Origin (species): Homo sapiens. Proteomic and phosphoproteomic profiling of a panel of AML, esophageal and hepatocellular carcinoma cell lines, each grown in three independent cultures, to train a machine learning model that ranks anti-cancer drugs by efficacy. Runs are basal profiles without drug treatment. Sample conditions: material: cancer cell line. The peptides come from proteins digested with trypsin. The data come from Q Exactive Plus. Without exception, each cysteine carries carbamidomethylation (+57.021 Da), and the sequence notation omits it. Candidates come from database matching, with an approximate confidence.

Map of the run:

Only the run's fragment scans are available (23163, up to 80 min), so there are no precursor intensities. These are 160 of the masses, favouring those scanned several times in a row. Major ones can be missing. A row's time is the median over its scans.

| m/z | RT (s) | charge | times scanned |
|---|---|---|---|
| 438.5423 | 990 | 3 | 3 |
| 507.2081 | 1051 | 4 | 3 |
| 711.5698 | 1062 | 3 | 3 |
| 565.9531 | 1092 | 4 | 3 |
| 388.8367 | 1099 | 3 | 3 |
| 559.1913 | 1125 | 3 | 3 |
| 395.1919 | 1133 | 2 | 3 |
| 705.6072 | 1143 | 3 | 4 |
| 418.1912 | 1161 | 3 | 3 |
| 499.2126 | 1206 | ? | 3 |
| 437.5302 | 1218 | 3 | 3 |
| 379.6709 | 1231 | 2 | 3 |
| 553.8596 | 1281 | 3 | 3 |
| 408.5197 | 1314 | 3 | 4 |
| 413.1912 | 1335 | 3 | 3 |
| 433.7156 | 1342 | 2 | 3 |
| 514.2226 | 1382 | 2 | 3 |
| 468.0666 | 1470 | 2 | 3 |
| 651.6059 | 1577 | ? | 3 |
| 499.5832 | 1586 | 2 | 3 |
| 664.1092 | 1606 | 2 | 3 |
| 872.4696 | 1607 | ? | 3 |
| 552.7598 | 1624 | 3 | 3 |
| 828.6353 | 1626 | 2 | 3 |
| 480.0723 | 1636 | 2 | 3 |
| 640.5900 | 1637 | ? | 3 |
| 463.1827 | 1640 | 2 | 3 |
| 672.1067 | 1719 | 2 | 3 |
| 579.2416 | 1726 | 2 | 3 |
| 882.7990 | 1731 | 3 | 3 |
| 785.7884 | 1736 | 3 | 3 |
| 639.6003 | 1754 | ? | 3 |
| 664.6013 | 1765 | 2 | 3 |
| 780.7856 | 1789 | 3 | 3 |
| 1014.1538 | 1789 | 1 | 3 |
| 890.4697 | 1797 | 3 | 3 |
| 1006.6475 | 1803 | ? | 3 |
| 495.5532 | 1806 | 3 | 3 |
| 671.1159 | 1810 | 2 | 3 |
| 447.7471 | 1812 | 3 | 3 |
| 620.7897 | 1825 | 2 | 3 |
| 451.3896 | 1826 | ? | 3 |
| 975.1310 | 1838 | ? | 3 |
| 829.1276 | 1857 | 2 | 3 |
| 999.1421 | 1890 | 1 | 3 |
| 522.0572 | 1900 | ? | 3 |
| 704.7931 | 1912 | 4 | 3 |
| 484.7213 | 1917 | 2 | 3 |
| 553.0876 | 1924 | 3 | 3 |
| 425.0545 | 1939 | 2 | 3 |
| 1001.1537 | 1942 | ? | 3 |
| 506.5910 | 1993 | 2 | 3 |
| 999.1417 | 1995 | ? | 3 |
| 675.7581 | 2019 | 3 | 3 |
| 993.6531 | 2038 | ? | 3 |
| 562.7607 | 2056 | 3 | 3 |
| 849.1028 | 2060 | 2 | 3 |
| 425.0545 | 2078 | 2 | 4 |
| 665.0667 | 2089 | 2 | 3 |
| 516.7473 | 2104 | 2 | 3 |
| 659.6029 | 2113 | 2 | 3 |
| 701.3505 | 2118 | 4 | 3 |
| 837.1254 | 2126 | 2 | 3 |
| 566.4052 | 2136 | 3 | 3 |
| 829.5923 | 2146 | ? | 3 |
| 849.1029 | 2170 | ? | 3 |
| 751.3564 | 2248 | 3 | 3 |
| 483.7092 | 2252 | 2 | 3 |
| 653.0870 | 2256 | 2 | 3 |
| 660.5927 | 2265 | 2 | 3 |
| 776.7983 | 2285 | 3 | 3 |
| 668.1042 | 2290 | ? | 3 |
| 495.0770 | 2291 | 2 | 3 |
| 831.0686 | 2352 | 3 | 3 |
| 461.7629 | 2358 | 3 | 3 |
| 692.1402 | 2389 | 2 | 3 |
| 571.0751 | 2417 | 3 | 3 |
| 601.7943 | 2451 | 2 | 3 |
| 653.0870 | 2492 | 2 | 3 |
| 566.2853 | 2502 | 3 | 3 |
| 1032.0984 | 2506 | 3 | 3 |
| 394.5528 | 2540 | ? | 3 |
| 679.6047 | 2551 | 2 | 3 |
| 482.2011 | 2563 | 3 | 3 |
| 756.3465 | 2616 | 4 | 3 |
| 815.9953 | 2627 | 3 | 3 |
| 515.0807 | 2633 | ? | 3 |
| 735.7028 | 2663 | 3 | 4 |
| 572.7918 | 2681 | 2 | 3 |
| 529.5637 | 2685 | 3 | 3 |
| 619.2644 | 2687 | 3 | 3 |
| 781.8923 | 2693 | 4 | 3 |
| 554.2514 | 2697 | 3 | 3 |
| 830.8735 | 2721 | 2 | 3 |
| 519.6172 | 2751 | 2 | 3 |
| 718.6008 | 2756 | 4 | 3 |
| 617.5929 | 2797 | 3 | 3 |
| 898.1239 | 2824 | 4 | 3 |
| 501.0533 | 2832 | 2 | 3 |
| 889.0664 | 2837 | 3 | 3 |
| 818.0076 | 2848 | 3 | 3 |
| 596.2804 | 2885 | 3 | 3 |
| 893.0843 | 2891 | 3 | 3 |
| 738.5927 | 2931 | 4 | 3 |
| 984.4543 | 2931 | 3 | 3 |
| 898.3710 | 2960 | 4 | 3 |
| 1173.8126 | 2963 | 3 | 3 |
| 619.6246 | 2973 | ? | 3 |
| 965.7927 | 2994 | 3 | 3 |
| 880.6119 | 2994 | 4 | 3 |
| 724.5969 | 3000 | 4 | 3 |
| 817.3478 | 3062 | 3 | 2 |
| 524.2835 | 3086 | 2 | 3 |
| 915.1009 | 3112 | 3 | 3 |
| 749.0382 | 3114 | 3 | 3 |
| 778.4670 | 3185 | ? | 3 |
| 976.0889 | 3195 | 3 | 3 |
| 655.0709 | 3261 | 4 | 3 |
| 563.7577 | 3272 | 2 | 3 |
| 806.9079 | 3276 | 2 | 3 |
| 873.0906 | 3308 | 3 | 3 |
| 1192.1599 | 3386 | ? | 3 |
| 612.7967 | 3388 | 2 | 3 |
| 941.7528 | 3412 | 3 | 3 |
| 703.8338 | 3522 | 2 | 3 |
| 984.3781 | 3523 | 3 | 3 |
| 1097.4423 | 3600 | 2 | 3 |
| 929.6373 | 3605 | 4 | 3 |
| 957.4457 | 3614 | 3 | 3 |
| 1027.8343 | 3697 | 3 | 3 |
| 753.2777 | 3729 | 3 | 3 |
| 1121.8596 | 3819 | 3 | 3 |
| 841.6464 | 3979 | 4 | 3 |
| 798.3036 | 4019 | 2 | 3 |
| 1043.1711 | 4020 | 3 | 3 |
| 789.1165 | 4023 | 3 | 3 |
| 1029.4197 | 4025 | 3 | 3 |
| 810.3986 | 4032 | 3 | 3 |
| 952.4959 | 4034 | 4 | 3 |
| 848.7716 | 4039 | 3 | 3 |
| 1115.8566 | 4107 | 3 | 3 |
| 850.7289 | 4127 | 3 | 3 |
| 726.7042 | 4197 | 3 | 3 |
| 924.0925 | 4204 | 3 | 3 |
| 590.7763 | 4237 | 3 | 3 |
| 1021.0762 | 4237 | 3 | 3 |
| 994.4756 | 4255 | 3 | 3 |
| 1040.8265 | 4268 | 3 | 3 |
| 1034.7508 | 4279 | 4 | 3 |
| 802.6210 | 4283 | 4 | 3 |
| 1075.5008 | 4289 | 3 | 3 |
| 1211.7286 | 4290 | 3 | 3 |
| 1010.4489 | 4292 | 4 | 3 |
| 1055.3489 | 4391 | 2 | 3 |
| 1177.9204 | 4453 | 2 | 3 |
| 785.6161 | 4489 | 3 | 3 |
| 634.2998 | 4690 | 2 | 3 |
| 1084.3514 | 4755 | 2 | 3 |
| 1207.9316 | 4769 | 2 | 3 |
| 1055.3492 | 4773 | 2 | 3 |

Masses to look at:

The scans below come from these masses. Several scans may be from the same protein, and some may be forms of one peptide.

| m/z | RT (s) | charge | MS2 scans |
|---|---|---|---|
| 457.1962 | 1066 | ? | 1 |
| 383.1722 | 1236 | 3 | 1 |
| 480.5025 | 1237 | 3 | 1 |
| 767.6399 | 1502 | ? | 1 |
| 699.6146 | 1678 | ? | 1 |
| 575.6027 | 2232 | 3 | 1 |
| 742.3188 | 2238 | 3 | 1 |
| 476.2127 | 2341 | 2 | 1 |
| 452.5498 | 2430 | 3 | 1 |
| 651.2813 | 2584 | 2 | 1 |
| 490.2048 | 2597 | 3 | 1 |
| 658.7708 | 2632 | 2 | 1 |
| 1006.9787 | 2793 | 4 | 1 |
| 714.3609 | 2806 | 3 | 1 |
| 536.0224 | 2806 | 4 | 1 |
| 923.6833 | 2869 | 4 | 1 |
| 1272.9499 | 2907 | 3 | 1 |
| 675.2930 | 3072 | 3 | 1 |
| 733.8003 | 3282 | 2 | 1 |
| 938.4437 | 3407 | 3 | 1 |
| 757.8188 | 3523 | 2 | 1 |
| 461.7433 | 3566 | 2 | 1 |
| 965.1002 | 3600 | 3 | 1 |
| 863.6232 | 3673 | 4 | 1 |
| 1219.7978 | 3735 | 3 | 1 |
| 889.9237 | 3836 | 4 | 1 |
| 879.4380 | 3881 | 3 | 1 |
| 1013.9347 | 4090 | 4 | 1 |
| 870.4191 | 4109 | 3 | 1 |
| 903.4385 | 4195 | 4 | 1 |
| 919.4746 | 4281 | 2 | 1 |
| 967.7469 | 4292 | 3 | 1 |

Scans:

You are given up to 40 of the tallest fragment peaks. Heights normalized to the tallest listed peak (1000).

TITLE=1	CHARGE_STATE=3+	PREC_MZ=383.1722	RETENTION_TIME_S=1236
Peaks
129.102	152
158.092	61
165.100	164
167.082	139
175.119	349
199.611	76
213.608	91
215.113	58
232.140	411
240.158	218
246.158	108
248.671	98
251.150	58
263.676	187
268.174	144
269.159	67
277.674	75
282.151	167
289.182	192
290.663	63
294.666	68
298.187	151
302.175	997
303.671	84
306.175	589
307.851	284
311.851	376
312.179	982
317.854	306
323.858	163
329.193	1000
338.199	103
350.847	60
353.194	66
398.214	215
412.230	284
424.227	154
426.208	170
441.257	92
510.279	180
Possible identities:
1. KRSS(+79.97)LS(+79.97)PGR: tentative
2. KRS(+79.97)SLS(+79.97)PGR: speculative
Fragment ions, taking the likeliest candidate:
y(1)-NH3	158.092
y(3)++	165.100
y(1)	175.119
y(4)-H3PO4++	199.611
y(2)-NH3	215.113
y(2)	232.140
b(2)-NH3	268.174
b(5)-H3PO4++	277.674
y(3)	329.193
y(4)-H3PO4	398.214
b(4)-H3PO4	441.257

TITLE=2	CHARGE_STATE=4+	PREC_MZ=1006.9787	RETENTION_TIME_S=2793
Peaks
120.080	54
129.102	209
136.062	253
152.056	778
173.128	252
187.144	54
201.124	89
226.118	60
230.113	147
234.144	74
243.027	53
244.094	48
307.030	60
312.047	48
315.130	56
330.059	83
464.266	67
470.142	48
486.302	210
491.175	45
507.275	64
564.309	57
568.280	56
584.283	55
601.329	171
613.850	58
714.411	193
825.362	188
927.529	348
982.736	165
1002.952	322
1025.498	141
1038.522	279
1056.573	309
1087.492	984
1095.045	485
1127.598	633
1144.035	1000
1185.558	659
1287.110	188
Possible identities:
1. SLDGAAAVDSADRS(+79.97)PRPTSAPAITQGQVAEGGVLDAS(+79.97)AKK: tentative
2. SLDGAAAVDS(+79.97)ADRSPRPTSAPAITQGQVAEGGVLDAS(+79.97)AKK: speculative
3. SLDGAAAVDSADRSPRPTS(+79.97)APAITQGQVAEGGVLDAS(+79.97)AKK: speculative
Fragment ions, taking the likeliest candidate:
y(1)-H2O	129.102
a(2)	173.128
b(2)	201.124
int TQ	230.113
int DGA	244.094
int DGAA	315.130
y(10)-H3PO4++	464.266
y(5)-H3PO4	486.302
y(12)-H3PO4++	564.309
b(7)-H2O	568.280
y(5)	584.283
y(6)-H3PO4	601.329
y(13)-H3PO4++	613.850
y(7)-H3PO4	714.411
b(16)++	825.362
y(10)-H3PO4	927.529
y(10)	1025.498
b(22)-H3PO4++	1038.522
y(11)-H3PO4	1056.573
b(22)++	1087.492
b(23)-H3PO4++	1095.045
y(12)-H3PO4	1127.598
b(23)++	1144.035
b(24)-H2O++	1185.558
b(26)++	1287.110

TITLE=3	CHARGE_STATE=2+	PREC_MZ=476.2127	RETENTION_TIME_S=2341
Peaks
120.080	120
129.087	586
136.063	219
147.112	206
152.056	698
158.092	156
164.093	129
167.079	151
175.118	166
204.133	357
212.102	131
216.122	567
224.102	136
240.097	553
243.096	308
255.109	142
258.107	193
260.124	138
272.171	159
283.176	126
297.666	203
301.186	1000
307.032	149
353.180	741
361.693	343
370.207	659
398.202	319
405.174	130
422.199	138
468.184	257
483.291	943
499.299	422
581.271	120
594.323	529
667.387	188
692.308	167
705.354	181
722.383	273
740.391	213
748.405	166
Possible identities:
1. (+42.01)-AEQLS(+79.97)PGK: firm
Fragment ions:
y(1)	147.112
y(2)	204.133
b(2)	243.096
y(3)-H2O	283.176
y(3)	301.186
y(4)-H3PO4	370.207
y(4)	468.184
y(5)-H3PO4	483.291
y(5)	581.271
y(7)-H3PO4	740.391

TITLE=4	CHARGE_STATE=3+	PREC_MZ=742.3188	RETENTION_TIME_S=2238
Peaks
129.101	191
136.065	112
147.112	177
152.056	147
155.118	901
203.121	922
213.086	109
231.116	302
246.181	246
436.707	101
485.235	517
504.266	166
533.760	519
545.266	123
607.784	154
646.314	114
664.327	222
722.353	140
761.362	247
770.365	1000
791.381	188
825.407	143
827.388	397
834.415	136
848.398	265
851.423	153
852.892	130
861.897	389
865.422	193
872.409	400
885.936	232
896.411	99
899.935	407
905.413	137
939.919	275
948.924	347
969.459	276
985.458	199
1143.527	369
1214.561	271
Possible identities:
1. VMSSS(+79.97)NPDLAGTHSAADEEVK: fair
2. VMSS(+79.97)SNPDLAGTHSAADEEVK: speculative
3. VMS(+79.97)SSNPDLAGTHSAADEEVK: speculative
Fragment ions, taking the likeliest candidate:
y(1)-H2O	129.101
y(1)	147.112
a(2)	203.121
int PD	213.086
b(2)	231.116
y(2)	246.181
y(4)	504.266
y(12)++	607.784
y(13)++	664.327
y(7)	761.362
y(15)++	770.365
y(16)++	827.388
y(8)	848.398
y(17)-H3PO4++	861.897
y(18)-H3PO4++	905.413
y(19)-H3PO4++	948.924
y(9)	985.458
y(11)	1143.527
y(12)	1214.561

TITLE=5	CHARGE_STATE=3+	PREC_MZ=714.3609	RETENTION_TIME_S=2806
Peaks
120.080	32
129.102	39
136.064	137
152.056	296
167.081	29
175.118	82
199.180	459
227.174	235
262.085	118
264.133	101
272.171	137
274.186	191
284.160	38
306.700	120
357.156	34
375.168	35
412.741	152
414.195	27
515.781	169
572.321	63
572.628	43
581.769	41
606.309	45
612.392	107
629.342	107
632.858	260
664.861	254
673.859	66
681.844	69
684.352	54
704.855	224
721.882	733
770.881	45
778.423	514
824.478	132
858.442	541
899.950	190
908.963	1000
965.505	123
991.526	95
Possible identities:
1. LLTCLGQNLHS(+79.97)PDLARPR: firm
Fragment ions:
y(1)	175.118
a(2)	199.180
b(2)	227.174
int TC	262.085
y(2)	272.171
y(5)++	306.700
int LTC-H2O	357.156
int LTC	375.168
y(7)++	412.741
y(9)-H3PO4++	515.781
y(10)-H3PO4++	572.321
y(5)	612.392
y(11)-H3PO4++	629.342
y(13)-H3PO4++	721.882
y(13)++	770.881
y(14)-H3PO4++	778.423
y(7)	824.478
y(15)-H3PO4++	858.442
y(16)-H3PO4++	908.963
y(17)-H3PO4++	965.505

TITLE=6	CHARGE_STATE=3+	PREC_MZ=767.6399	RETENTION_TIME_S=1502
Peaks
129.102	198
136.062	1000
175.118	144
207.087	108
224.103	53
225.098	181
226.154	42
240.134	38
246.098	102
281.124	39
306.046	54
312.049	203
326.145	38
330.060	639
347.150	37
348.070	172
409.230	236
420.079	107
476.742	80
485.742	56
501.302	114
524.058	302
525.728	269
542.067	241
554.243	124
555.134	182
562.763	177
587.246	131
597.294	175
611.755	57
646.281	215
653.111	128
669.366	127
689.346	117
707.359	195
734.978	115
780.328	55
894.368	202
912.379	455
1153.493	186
Possible identities:
1. HSTPSNSSNPSGPPS(+79.97)PNS(+79.97)PHR: good
Fragment ions:
y(1)	175.118
b(2)-H2O	207.087
b(2)	225.098
b(3)	326.145
b(7)-H2O++	347.150
y(3)	409.230
y(9)-H3PO4++	525.728
y(10)-H3PO4++	554.243
y(12)-H3PO4++	646.281
y(6)-H3PO4	689.346
precursor-H3PO4+++	734.978
b(8)-H2O	780.328
b(9)-H2O	894.368
b(9)	912.379
b(12)	1153.493

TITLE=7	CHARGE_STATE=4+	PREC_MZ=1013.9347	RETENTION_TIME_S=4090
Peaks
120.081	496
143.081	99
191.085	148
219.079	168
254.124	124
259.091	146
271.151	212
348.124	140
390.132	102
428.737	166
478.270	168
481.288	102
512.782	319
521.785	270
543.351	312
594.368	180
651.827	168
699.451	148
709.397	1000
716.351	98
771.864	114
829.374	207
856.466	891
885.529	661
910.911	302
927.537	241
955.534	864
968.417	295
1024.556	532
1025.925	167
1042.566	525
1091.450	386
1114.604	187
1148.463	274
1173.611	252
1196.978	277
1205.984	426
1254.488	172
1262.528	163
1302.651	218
Possible identities:
1. NRPLLDFVSMEELNDMDDYDS(+79.97)EDDNDWRPTVVK: firm
Fragment ions:
Imm-F	120.081
int SM-CO	191.085
int SM	219.079
b(2)-NH3	254.124
int EE	259.091
b(2)	271.151
int SME	348.124
int MEE	390.132
b(7)++	428.737
b(8)++	478.270
b(4)	481.288
b(9)-H2O++	512.782
b(9)++	521.785
y(5)	543.351
b(5)	594.368
b(11)++	651.827
y(6)	699.451
b(6)	709.397
b(12)++	716.351
y(13)-H3PO4++	771.864
y(14)-H3PO4++	829.374
b(7)	856.466
y(7)	885.529
y(15)-H3PO4++	910.911
a(8)	927.537
b(8)	955.534
y(16)-H3PO4++	968.417
b(9)-H2O	1024.556
y(17)-H3PO4++	1025.925
b(9)	1042.566
y(18)-H3PO4++	1091.450
y(9)	1114.604
b(10)	1173.611
y(20)-H3PO4++	1205.984
y(21)-H3PO4++	1262.528
b(11)	1302.651

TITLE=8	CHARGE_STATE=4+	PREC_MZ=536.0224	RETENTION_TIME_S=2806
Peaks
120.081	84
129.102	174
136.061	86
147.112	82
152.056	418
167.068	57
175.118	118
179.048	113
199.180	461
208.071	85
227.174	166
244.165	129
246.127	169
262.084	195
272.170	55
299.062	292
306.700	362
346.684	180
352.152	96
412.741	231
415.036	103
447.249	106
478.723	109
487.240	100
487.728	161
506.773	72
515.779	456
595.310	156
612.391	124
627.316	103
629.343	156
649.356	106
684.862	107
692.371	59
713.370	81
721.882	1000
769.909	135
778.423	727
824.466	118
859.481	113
The same neutral mass as scan 5, at another charge and at about the same time. Recurring here: scan 5's b(2), y(1), y(2), y(5), y(5)++, y(7) and y(7)++.
Possible identities:
1. LLTCLGQNLHS(+79.97)PDLARPR: firm
Fragment ions:
y(1)	175.118
a(2)	199.180
b(2)	227.174
int TC	262.084
y(2)	272.170
y(5)++	306.700
y(7)++	412.741
y(8)-H3PO4++	447.249
y(8)-NH3++	487.728
y(9)-H3PO4++	515.779
y(5)	612.391
y(11)-H3PO4++	629.343
y(13)-H3PO4++	721.882
y(14)-H3PO4++	778.423
y(7)	824.466

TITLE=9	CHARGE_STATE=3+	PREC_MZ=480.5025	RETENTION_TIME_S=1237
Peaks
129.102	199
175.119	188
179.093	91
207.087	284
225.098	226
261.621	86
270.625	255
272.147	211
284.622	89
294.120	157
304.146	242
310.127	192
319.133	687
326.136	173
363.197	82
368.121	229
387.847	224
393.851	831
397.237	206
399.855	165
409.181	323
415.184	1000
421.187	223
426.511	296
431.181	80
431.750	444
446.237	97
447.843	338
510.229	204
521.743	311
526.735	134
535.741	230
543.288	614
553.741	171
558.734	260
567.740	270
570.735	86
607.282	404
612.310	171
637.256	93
Possible identities:
1. HSHS(+79.97)HS(+79.97)PM(+15.99)STR: fair
2. HS(+79.97)HSHS(+79.97)PM(+15.99)STR: speculative
Fragment ions, taking the likeliest candidate:
y(1)	175.119
b(2)-H2O	207.087
b(2)	225.098
y(5)-CH4SO++	272.147
b(5)-H3PO4++	284.622
y(5)++	304.146
y(3)	363.197
b(6)-H3PO4++	368.121
b(4)-H3PO4	431.181
y(4)-CH4SO	446.237
precursor-H3PO4+++	447.843
y(4)	510.229
y(5)-CH4SO	543.288
y(5)	607.282

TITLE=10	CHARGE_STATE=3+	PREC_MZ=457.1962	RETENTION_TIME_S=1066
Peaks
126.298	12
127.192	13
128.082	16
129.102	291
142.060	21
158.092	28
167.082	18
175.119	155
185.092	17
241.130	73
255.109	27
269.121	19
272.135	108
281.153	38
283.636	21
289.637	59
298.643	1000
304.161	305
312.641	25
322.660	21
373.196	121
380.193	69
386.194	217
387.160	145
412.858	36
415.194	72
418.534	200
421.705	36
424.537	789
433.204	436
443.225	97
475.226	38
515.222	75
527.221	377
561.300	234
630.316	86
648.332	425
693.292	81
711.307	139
Possible identities:
1. DRDAS(+79.97)PSKEER: firm
Fragment ions:
y(1)-NH3	158.092
int PS-H2O	167.082
y(1)	175.119
int PS	185.092
b(2)-NH3	255.109
b(2)	272.135
y(4)++	281.153
y(2)	304.161
b(6)-H3PO4++	312.641
y(6)++	373.196
b(3)	387.160
y(3)-H2O	415.194
precursor-H3PO4+++	424.537
y(3)	433.204
y(8)-H3PO4++	443.225
b(5)-H3PO4	527.221
y(4)	561.300
y(5)-H2O	630.316
y(5)	648.332
b(7)-H3PO4	711.307

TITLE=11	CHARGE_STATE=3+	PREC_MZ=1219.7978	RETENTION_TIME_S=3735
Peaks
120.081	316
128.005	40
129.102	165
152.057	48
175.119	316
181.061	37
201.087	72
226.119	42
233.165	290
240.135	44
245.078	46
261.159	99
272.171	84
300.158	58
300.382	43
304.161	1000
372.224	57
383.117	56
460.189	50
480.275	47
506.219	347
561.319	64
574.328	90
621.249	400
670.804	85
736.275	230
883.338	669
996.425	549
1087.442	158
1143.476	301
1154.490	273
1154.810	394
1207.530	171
Possible identities:
1. LFEDDDS(+79.97)NEKLFDEEEDS(+79.97)SEKLFDDSDER: tentative
2. LFEDDDS(+79.97)NEKLFDEEEDSS(+79.97)EKLFDDSDER: speculative
3. LFEDDDSNEKLFDEEEDS(+79.97)S(+79.97)EKLFDDSDER: speculative
Fragment ions, taking the likeliest candidate:
Imm-F	120.081
y(1)	175.119
a(2)	233.165
int ED	245.078
b(2)	261.159
y(2)	304.161
y(4)	506.219
y(5)	621.249
y(11)++	670.804
y(6)	736.275
y(7)	883.338
y(8)	996.425
y(18)-H3PO4++	1087.442

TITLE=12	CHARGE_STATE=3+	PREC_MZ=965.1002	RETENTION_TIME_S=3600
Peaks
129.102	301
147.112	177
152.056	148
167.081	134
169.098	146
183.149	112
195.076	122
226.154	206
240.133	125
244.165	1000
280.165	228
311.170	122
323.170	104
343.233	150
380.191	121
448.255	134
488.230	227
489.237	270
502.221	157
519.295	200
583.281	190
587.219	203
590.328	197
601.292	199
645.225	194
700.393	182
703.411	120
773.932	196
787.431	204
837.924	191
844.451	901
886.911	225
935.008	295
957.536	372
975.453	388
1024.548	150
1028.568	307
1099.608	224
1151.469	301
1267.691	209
Possible identities:
1. TENGTCPS(+79.97)PPQPLS(+79.97)PAAALGSGSAAAVPK: tentative
2. TENGT(+79.97)CPSPPQPLS(+79.97)PAAALGSGSAAAVPK: speculative
3. T(+79.97)ENGTCPSPPQPLS(+79.97)PAAALGSGSAAAVPK: speculative
Fragment ions, taking the likeliest candidate:
y(1)-H2O	129.102
y(1)	147.112
int PA	169.098
y(2)-H2O	226.154
int PAA	240.133
y(2)	244.165
int PAAA	311.170
int PPQ	323.170
y(3)	343.233
int PS(+79.97)PPQ	587.219
b(6)-H2O	645.225
y(8)	700.393
y(18)-H3PO4++	773.932
y(9)	787.431
y(10)	844.451
y(21)-H3PO4++	935.008
y(11)	957.536
y(12)	1028.568
y(13)	1099.608
b(11)-H3PO4	1151.469
y(15)	1267.691

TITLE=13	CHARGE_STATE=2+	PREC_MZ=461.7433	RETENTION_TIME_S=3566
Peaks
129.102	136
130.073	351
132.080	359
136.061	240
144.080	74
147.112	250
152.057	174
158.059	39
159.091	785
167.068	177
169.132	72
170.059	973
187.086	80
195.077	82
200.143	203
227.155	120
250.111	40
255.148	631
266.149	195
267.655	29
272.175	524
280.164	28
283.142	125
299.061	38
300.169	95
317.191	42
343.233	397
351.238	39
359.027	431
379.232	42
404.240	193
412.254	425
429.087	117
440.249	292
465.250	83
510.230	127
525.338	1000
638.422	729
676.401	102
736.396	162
Possible identities:
1. WLIS(+79.97)PVK: firm
Fragment ions:
y(1)-H2O	129.102
y(1)	147.112
Imm-W	159.091
a(2)	272.175
b(2)	300.169
y(3)	343.233
y(4)-H3PO4	412.254
y(4)	510.230
y(5)-H3PO4	525.338
y(6)-H3PO4	638.422
y(6)	736.396

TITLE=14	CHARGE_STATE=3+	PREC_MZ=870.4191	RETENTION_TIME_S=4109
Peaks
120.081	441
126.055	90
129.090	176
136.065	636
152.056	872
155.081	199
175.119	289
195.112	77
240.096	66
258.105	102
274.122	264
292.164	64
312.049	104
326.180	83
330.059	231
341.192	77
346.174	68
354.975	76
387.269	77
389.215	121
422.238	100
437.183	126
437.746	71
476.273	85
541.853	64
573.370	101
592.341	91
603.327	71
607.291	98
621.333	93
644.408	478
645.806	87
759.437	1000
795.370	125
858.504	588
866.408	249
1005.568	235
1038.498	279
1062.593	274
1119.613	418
Possible identities:
1. AGAPGPGLGLCSSS(+79.97)PTGGFVDASVLVR: fair
2. AGAPGPGLGLCSS(+79.97)SPTGGFVDASVLVR: speculative
Fragment ions, taking the likeliest candidate:
Imm-F	120.081
int PG	155.081
y(1)	175.119
int LC	274.122
y(3)	387.269
int PGPGL	422.238
y(5)	573.370
b(8)-H2O	603.327
b(8)	621.333
y(6)	644.408
y(7)	759.437
y(8)	858.504
y(9)	1005.568
b(12)	1038.498
y(10)	1062.593
y(11)	1119.613

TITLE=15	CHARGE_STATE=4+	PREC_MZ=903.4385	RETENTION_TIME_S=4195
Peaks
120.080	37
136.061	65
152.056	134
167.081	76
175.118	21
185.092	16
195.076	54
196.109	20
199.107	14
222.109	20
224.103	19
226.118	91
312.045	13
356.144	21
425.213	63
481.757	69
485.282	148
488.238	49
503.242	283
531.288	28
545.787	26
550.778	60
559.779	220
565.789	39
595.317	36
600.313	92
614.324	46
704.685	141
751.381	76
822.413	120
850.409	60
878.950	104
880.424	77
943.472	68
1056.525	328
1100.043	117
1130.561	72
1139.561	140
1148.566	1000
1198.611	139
Possible identities:
1. SS(+79.97)PPEQIFHLVPSPEELANSLQHLEHEPVNR: fair
2. S(+79.97)SPPEQIFHLVPSPEELANSLQHLEHEPVNR: speculative
Fragment ions, taking the likeliest candidate:
Imm-F	120.080
int PS-H2O	167.081
y(1)	175.118
int PS	185.092
int PEE	356.144
y(4)	485.282
b(9)-H3PO4++	503.242
b(10)-H3PO4++	559.779
y(9)++	565.789
y(5)	614.324
y(18)+++	704.685
y(6)	751.381
y(14)++	822.413
y(15)++	878.950
y(7)	880.424
y(16)++	943.472
y(18)++	1056.525
y(19)++	1100.043
y(9)	1130.561
y(20)-H2O++	1139.561
y(20)++	1148.566

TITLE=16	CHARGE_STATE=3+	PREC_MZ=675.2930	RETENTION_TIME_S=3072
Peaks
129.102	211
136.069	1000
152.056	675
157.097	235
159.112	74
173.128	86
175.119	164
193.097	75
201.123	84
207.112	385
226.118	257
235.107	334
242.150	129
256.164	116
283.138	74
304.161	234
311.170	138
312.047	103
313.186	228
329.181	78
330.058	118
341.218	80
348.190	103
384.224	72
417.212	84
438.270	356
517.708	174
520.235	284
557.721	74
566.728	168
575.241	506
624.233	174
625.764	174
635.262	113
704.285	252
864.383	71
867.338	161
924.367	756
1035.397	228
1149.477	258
Possible identities:
1. AYLQSITPQGYS(+79.97)DSEER: firm
Fragment ions:
int SI-CO	173.128
y(1)	175.119
int SI	201.123
a(2)	207.112
int PQ	226.118
b(2)	235.107
int LQ	242.150
int PQG	283.138
y(2)	304.161
int LQS-H2O	311.170
int LQS	329.181
b(3)	348.190
y(4)	520.235
y(10)-H3PO4++	575.241
y(10)++	624.233
y(11)-H3PO4++	625.764
y(5)	635.262
y(6)-H3PO4	704.285
y(7)-H3PO4	867.338
y(8)-H3PO4	924.367
y(10)-H3PO4	1149.477

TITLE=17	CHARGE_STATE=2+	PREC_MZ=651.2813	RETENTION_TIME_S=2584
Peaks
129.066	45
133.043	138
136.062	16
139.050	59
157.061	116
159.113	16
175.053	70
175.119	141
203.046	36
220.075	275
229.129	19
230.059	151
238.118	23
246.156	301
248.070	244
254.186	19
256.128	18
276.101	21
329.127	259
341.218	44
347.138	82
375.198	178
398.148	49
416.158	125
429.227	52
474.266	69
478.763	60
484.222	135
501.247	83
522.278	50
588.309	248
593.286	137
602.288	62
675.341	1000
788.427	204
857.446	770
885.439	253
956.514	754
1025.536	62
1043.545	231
Possible identities:
1. CSVS(+79.97)LSNVEAR: firm
Fragment ions:
a(1)	133.043
y(1)	175.119
a(2)	220.075
y(2)-NH3	229.129
b(2)-H2O	230.059
y(2)	246.156
b(2)	248.070
b(3)-H2O	329.127
b(3)	347.138
y(3)	375.198
b(4)-H3PO4	416.158
y(8)-H3PO4++	429.227
y(4)	474.266
y(9)-H3PO4++	478.763
y(10)-H3PO4++	522.278
y(5)	588.309
precursor-H3PO4++	602.288
y(6)	675.341
y(7)	788.427
y(8)-H3PO4	857.446
y(9)-H3PO4	956.514
y(10)-H3PO4	1043.545

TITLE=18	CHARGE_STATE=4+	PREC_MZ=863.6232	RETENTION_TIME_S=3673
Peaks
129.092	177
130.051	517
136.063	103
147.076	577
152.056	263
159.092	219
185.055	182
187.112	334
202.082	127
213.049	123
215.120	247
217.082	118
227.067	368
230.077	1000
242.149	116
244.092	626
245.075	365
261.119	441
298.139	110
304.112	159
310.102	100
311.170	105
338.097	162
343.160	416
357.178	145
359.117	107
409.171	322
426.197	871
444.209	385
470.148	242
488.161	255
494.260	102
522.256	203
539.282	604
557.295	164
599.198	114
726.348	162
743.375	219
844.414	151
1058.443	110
Possible identities:
1. DNLTLWTSDMQGDGEEQNKEALQDVEDENQ: good
Fragment ions:
y(1)-NH3	130.051
y(1)	147.076
Imm-W	159.092
a(2)	202.082
b(2)-NH3	213.049
int ED-CO	217.082
int ED-H2O	227.067
b(2)	230.077
int LQ	242.149
y(2)-NH3	244.092
int ED	245.075
y(2)	261.119
int TSD	304.112
b(3)	343.160
int LQD	357.178
int DEN	359.117
b(4)-H2O	426.197
b(4)	444.209
y(4)-NH3	488.161
b(5)-H2O	539.282
b(5)	557.295
b(6)-NH3	726.348
b(6)	743.375
b(7)	844.414

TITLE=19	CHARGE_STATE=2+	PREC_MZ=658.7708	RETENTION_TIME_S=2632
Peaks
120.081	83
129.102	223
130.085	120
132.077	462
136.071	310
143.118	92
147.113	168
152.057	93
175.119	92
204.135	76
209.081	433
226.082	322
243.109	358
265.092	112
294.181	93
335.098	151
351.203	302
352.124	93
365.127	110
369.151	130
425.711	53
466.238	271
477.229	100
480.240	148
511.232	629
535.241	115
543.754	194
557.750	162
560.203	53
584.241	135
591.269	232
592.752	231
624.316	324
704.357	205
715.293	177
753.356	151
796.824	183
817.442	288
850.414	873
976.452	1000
Possible identities:
1. NQGS(+79.97)PEICGFK: firm
Fragment ions:
Imm-F	120.081
y(1)-H2O	129.102
y(1)-NH3	130.085
y(1)	147.113
b(2)-NH3	226.082
b(2)	243.109
y(2)	294.181
y(3)	351.203
int CGF	365.127
b(4)-H3PO4	369.151
y(7)++	425.711
y(4)	511.232
y(5)	624.316
y(6)	753.356
y(7)	850.414
y(9)-H3PO4	976.452

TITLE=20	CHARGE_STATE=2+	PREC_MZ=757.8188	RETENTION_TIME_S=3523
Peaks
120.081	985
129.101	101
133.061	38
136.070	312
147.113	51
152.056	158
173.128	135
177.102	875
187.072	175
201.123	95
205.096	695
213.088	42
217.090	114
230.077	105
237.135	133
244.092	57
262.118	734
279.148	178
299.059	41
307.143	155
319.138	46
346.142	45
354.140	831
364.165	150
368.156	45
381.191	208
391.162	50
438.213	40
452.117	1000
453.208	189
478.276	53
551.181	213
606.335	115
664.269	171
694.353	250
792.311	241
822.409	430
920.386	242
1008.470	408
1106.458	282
Possible identities: unknown

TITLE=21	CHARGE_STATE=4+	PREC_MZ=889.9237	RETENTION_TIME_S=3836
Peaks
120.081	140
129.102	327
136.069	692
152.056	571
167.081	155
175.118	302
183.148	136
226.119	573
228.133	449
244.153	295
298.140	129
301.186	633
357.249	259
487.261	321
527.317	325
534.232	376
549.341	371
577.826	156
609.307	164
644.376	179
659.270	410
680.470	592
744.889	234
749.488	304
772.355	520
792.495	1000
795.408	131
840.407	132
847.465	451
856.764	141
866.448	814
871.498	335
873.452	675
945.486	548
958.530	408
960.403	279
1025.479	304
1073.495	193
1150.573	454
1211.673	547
Possible identities:
1. S(+79.97)LSEMEIGMVVGGPEASAAATGGYGPVSGAVSGAKPGK: tentative
2. SLS(+79.97)EMEIGMVVGGPEASAAATGGYGPVSGAVSGAKPGK: tentative
Fragment ions, taking the likeliest candidate:
y(1)-H2O	129.102
int GAV	228.133
int PEA	298.140
y(3)	301.186
y(13)++	577.826
y(7)	644.376
b(6)-H3PO4	659.270
y(17)++	744.889
b(7)-H3PO4	772.355
y(18)++	795.408
y(20)++	866.448
y(10)	871.498
y(22)++	945.486
y(11)	958.530
b(9)-H3PO4	960.403
y(14)	1211.673

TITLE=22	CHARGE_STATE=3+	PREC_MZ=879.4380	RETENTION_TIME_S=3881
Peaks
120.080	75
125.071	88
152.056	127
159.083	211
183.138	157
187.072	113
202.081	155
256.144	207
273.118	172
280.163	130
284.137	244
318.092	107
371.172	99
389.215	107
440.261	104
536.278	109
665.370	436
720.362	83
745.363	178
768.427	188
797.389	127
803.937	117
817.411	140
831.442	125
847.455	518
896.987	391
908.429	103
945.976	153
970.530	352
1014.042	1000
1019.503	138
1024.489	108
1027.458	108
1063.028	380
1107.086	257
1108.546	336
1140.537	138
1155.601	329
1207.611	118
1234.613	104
Possible identities:
1. IDPWSFVSAGPRPSPLPS(+79.97)PQPAPR: good
Fragment ions:
Imm-F	120.080
int PW-CO	256.144
int PW	284.137
int PWS	371.172
y(4)	440.261
y(6)	665.370
y(15)-H3PO4++	768.427
y(16)-H3PO4++	803.937
y(15)++	817.411
y(8)-H3PO4	831.442
y(17)-H3PO4++	847.455
y(18)-H3PO4++	896.987
y(18)++	945.976
y(19)-H3PO4++	970.530
y(20)-H3PO4++	1014.042
y(19)++	1019.503
y(9)-H2O	1024.489
y(20)++	1063.028
y(21)-H3PO4++	1107.086
y(22)-H3PO4++	1155.601

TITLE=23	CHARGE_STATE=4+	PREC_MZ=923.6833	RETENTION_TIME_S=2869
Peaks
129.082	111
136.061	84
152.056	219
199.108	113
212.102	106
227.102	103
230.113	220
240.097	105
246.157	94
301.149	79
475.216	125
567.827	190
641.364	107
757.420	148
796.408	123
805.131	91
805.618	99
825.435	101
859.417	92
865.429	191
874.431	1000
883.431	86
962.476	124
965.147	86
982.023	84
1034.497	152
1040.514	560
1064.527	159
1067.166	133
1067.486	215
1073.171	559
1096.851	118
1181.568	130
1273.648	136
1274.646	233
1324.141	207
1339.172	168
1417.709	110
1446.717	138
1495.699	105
Possible identities:
1. SSTQAPESQESQEELHY(+79.97)ATLNFPGVRPRPEAR: tentative
2. SSTQAPESQESQEELHYAT(+79.97)LNFPGVRPRPEAR: speculative
Fragment ions, taking the likeliest candidate:
y(2)	246.157
int TQA	301.149
b(5)	475.216
y(10)++	567.827
y(11)++	641.364
y(16)++	962.476
y(27)+++	1073.171
y(28)+++	1096.851
y(22)++	1324.141

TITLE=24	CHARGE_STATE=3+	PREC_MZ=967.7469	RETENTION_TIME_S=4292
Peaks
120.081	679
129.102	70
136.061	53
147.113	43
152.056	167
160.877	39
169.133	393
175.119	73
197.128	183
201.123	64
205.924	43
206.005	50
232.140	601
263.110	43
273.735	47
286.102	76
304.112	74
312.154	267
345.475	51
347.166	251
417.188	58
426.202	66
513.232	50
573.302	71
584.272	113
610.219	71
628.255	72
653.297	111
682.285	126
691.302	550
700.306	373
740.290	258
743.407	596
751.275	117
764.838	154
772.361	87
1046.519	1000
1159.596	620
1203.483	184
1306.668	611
Possible identities:
1. KAELMGISTDIFPVDNS(+79.97)DTS(+79.97)SSVDGR: speculative
2. KAELMGISTDIFPVDNSDT(+79.97)S(+79.97)SSVDGR: speculative
3. KAELMGISTDIFPVDNS(+79.97)DTSS(+79.97)SVDGR: speculative
4. KAELMGISTDIFPVDNSDTS(+79.97)S(+79.97)SVDGR: speculative
Fragment ions, taking the likeliest candidate:
Imm-F	120.081
int PV-CO	169.133
y(1)	175.119
int PV	197.128
int IS	201.123
y(2)	232.140
int STD-H2O	286.102
int STD	304.112
b(3)-NH3	312.154
y(3)	347.166
b(5)	573.302
b(7)	743.407
b(10)	1046.519
b(11)	1159.596
b(12)	1306.668

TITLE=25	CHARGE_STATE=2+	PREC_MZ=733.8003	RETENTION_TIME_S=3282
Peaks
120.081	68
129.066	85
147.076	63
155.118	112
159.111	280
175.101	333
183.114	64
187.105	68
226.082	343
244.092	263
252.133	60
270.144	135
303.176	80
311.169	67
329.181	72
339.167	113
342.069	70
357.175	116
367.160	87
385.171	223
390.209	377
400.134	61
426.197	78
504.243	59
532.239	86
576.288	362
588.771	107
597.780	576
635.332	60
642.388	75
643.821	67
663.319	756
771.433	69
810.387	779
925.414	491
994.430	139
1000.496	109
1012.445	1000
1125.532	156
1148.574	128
Possible identities:
1. SSS(+79.97)LSDFSWSQR: fair
2. SS(+79.97)SLSDFSWSQR: speculative
3. S(+79.97)SSLSDFSWSQR: speculative
Fragment ions, taking the likeliest candidate:
Imm-F	120.081
a(2)	147.076
b(3)-H3PO4	244.092
y(2)	303.176
b(3)	342.069
b(4)-H3PO4	357.175
y(3)	390.209
y(4)	576.288
y(10)-H3PO4++	597.780
y(5)	663.319
y(6)	810.387
y(7)	925.414
y(8)-H2O	994.430
y(8)	1012.445
y(9)	1125.532

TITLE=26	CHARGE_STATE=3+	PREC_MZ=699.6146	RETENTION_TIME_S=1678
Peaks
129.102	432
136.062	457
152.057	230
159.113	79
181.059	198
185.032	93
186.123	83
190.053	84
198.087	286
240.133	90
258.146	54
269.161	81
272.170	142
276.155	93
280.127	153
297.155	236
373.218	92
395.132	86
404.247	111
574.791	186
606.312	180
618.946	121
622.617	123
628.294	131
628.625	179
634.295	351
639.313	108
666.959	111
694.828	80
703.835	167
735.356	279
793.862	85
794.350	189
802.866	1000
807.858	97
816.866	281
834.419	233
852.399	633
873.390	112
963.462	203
Possible identities:
1. S(+79.97)QVS(+79.97)EEEGKEVESDKEK: firm
Fragment ions:
y(1)-H2O	129.102
int GK	186.123
b(2)-H3PO4	198.087
y(2)-H2O	258.146
y(2)	276.155
b(3)-H3PO4	297.155
b(3)	395.132
y(3)	404.247
y(10)++	574.791
y(5)	606.312
y(11)++	639.313
precursor-H3PO4+++	666.959
y(12)-H2O++	694.828
y(12)++	703.835
y(6)	735.356
y(14)-H3PO4++	802.866
y(7)	834.419
y(15)-H3PO4++	852.399
y(8)	963.462

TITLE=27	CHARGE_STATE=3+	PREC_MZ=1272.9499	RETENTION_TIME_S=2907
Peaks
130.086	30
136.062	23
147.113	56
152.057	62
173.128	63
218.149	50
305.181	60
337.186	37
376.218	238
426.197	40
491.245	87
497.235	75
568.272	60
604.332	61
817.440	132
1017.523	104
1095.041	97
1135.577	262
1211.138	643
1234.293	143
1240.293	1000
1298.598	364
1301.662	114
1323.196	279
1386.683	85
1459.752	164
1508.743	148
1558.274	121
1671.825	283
Possible identities:
1. SLDGAAAVDSADRS(+79.97)PRPTSAPAITQGQVAEGGVLDASAK: tentative
2. S(+79.97)LDGAAAVDSADRSPRPTSAPAITQGQVAEGGVLDASAK: speculative
3. SLDGAAAVDS(+79.97)ADRSPRPTSAPAITQGQVAEGGVLDASAK: speculative
4. SLDGAAAVDSADRSPRPTS(+79.97)APAITQGQVAEGGVLDASAK: speculative
Fragment ions, taking the likeliest candidate:
y(1)-NH3	130.086
y(1)	147.113
a(2)	173.128
y(2)	218.149
y(3)	305.181
y(4)	376.218
b(5)-H2O	426.197
y(5)	491.245
b(6)-H2O	497.235
b(7)-H2O	568.272
y(6)	604.332
y(9)	817.440
y(11)	1017.523
b(23)-H3PO4++	1095.041
y(25)++	1211.138
precursor-H3PO4+++	1240.293
b(14)-H3PO4	1298.598
y(14)	1301.662
b(32)-H3PO4++	1508.743
b(33)-H3PO4++	1558.274

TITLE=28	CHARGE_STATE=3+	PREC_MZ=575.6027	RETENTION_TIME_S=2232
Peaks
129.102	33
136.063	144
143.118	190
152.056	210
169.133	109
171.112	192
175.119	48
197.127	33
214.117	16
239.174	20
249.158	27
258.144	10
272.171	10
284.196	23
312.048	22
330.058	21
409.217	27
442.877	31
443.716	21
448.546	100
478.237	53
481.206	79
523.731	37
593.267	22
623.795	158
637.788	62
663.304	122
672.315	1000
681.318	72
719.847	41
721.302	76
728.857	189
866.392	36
Possible identities:
1. AVLPVTCHRDS(+79.97)FSR: good
2. AVLPVTCHRDSFS(+79.97)R: speculative
Fragment ions, taking the likeliest candidate:
a(2)	143.118
int PV-CO	169.133
b(2)	171.112
y(1)	175.119
int PV	197.127
b(3)	284.196
y(3)	409.217
y(7)-H3PO4++	443.716
y(4)-H3PO4	478.237
y(11)+++	481.206
y(8)-H3PO4++	523.731
y(5)-H3PO4	593.267
y(11)-H3PO4++	672.315
y(11)++	721.302
y(12)-H3PO4++	728.857

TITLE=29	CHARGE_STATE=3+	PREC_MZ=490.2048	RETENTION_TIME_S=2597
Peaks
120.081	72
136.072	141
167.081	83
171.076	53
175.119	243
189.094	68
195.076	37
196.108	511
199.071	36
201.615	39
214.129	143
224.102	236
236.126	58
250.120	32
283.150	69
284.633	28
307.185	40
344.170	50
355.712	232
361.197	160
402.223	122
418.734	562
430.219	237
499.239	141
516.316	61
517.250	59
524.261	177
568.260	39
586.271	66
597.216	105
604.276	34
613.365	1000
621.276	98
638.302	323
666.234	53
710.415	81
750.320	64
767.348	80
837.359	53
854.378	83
Possible identities:
1. RGS(+79.97)FSSENYWR: firm
Fragment ions:
Imm-F	120.081
y(1)	175.119
b(2)	214.129
b(3)-H3PO4	283.150
y(2)-NH3	344.170
y(2)	361.197
b(4)-H3PO4	430.219
b(5)-H3PO4	517.250
y(3)	524.261
b(5)-H2O	597.216
y(4)-NH3	621.276
y(4)	638.302
y(5)-NH3	750.320
y(5)	767.348
y(6)-NH3	837.359
y(6)	854.378

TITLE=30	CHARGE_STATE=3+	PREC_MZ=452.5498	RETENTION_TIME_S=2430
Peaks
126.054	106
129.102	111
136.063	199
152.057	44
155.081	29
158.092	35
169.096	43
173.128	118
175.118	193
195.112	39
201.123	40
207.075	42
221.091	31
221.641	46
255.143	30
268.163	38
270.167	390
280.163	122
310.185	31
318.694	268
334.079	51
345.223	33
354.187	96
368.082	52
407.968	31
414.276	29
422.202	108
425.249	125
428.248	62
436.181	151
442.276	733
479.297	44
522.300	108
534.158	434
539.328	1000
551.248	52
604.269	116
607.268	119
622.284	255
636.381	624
Possible identities:
1. AES(+79.97)PSPAPPPGLR: fair
2. AESPS(+79.97)PAPPPGLR: speculative
Fragment ions, taking the likeliest candidate:
int PG	155.081
y(1)-NH3	158.092
int PA	169.096
y(1)	175.118
int PP	195.112
y(4)++	221.641
int PGL	268.163
y(5)++	270.167
y(6)++	318.694
y(3)	345.223
b(3)	368.082
y(4)-NH3	425.249
y(4)	442.276
y(5)-NH3	522.300
b(5)-H2O	534.158
y(5)	539.328
b(6)-H3PO4	551.248
b(7)-H3PO4	622.284
y(6)	636.381

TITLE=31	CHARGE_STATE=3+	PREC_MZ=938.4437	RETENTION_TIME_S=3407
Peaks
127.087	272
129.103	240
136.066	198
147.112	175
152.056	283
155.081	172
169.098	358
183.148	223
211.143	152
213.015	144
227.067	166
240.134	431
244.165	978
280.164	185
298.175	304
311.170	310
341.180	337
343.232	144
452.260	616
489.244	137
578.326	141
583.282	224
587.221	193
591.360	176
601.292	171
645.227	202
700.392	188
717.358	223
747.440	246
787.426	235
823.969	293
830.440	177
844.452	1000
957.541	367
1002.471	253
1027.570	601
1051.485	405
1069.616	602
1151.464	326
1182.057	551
Possible identities:
1. TENGTCPSPPQPLS(+79.97)PAAALGSGSAAAVPK: speculative
2. T(+79.97)ENGTCPSPPQPLSPAAALGSGSAAAVPK: speculative
3. TENGTCPS(+79.97)PPQPLSPAAALGSGSAAAVPK: speculative
4. TENGT(+79.97)CPSPPQPLSPAAALGSGSAAAVPK: speculative
Fragment ions, taking the likeliest candidate:
y(1)-H2O	129.103
y(1)	147.112
int PAA	240.134
y(2)	244.165
int PAAA	311.170
y(3)	343.232
b(6)-H2O	645.227
y(8)	700.392
y(9)	787.426
y(10)	844.452
y(11)	957.541
b(11)-H2O	1151.464

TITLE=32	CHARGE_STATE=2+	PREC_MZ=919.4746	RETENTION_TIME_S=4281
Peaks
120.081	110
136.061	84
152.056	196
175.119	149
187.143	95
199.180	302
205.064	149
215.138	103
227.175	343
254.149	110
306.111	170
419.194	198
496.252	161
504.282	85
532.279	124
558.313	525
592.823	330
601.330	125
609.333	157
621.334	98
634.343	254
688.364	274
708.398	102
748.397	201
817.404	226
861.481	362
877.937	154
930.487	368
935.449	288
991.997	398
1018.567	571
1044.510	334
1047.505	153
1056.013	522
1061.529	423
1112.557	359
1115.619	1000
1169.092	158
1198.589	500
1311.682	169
Possible identities:
1. LLLDTS(+79.97)PPGGVVLSSFR: good
Fragment ions:
Imm-F	120.081
y(1)	175.119
a(2)	199.180
b(2)	227.175
y(4)	496.252
y(11)++	558.313
y(12)-H3PO4++	592.823
y(5)	609.333
y(6)	708.398
y(10)	1018.567
y(11)	1115.619

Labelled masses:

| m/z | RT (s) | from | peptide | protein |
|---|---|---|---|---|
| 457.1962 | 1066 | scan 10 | DRDAS(+79.97)PSKEER | DDX23 |
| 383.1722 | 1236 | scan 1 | KRSS(+79.97)LS(+79.97)PGR (site uncertain) | DDX23 |
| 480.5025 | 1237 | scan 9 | HSHS(+79.97)HS(+79.97)PM(+15.99)STR (site uncertain) | TRA2B |
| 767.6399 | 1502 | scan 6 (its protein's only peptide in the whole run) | HSTPSNSSNPSGPPS(+79.97)PNS(+79.97)PHR | CDC42BPB (rests on one peptide) |
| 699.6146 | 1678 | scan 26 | S(+79.97)QVS(+79.97)EEEGKEVESDKEK | EPB41 |
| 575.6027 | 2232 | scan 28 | AVLPVTCHRDS(+79.97)FSR (site uncertain) | DOCK7 |
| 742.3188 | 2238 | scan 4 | VMSSS(+79.97)NPDLAGTHSAADEEVK (site uncertain) | DOCK8 |
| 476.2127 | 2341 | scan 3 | (+42.01)-AEQLS(+79.97)PGK | RNF113A |
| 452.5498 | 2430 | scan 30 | AES(+79.97)PSPAPPPGLR (site uncertain) | SPINDOC |
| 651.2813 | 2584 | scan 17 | CSVS(+79.97)LSNVEAR | PLA2G4A |
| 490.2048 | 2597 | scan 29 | RGS(+79.97)FSSENYWR | ALKBH5 |
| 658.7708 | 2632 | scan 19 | NQGS(+79.97)PEICGFK | DOCK8 |
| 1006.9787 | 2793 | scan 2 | SLDGAAAVDSADRS(+79.97)PRPTSAPAITQGQVAEGGVLDAS(+79.97)AKK (site uncertain) | EPB41 |
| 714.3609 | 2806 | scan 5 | LLTCLGQNLHS(+79.97)PDLARPR | MAST4 |
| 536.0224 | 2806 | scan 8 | LLTCLGQNLHS(+79.97)PDLARPR | MAST4 |
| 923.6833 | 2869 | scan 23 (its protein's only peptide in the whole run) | SSTQAPESQESQEELHY(+79.97)ATLNFPGVRPRPEAR (only a guess) | SIGLEC10, if the peptide is right (rests on one peptide) |
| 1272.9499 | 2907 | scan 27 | SLDGAAAVDSADRS(+79.97)PRPTSAPAITQGQVAEGGVLDASAK (site uncertain) | EPB41 |
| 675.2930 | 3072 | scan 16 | AYLQSITPQGYS(+79.97)DSEER | ZEB2 |
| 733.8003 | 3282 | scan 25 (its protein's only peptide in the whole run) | SSS(+79.97)LSDFSWSQR (site uncertain) | CYTIP (rests on one peptide) |
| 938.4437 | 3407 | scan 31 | TENGTCPSPPQPLS(+79.97)PAAALGSGSAAAVPK (site uncertain) | FOXC1 |
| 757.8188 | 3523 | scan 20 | no label | - |
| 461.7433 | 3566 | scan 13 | WLIS(+79.97)PVK | HJURP |
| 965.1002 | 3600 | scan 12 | TENGTCPS(+79.97)PPQPLS(+79.97)PAAALGSGSAAAVPK (site uncertain) | FOXC1 |
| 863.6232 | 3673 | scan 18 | DNLTLWTSDMQGDGEEQNKEALQDVEDENQ | YWHAE |
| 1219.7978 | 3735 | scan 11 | LFEDDDS(+79.97)NEKLFDEEEDS(+79.97)SEKLFDDSDER (site uncertain) | HTATSF1 |
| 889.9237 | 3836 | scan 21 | S(+79.97)LSEMEIGMVVGGPEASAAATGGYGPVSGAVSGAKPGK (site uncertain) | SRF |
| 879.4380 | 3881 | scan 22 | IDPWSFVSAGPRPSPLPS(+79.97)PQPAPR | MAP3K11 |
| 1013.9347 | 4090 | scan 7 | NRPLLDFVSMEELNDMDDYDS(+79.97)EDDNDWRPTVVK | PHF14 |
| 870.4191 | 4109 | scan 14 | AGAPGPGLGLCSSS(+79.97)PTGGFVDASVLVR (uncertain) | EP400, if the peptide is right |
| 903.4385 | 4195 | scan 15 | SS(+79.97)PPEQIFHLVPSPEELANSLQHLEHEPVNR (site uncertain) | SH2B3 |
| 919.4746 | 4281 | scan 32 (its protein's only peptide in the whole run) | LLLDTS(+79.97)PPGGVVLSSFR | RGL2 (rests on one peptide) |
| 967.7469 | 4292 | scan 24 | KAELMGISTDIFPVDNS(+79.97)DTS(+79.97)SSVDGR (only a guess) | PHF14, if the peptide is right |

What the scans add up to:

- Scans 1 and 10: 2 peptides of Probable ATP-dependent RNA helicase DDX23 (DDX23, Q9BUQ8). These scans cover residues 10-20 and 104-112 of its 820 residues.
- Scans 2, 26 and 27: 3 peptides of Protein 4.1 (EPB41, P11171). These scans cover residues 92-108 and 542-581 of its 864 residues.
- Scans 4 and 19: 2 peptides of Dedicator of cytokinesis protein 8 (DOCK8, Q8NF50). These scans cover residues 136-146 and 900-920 of its 2099 residues.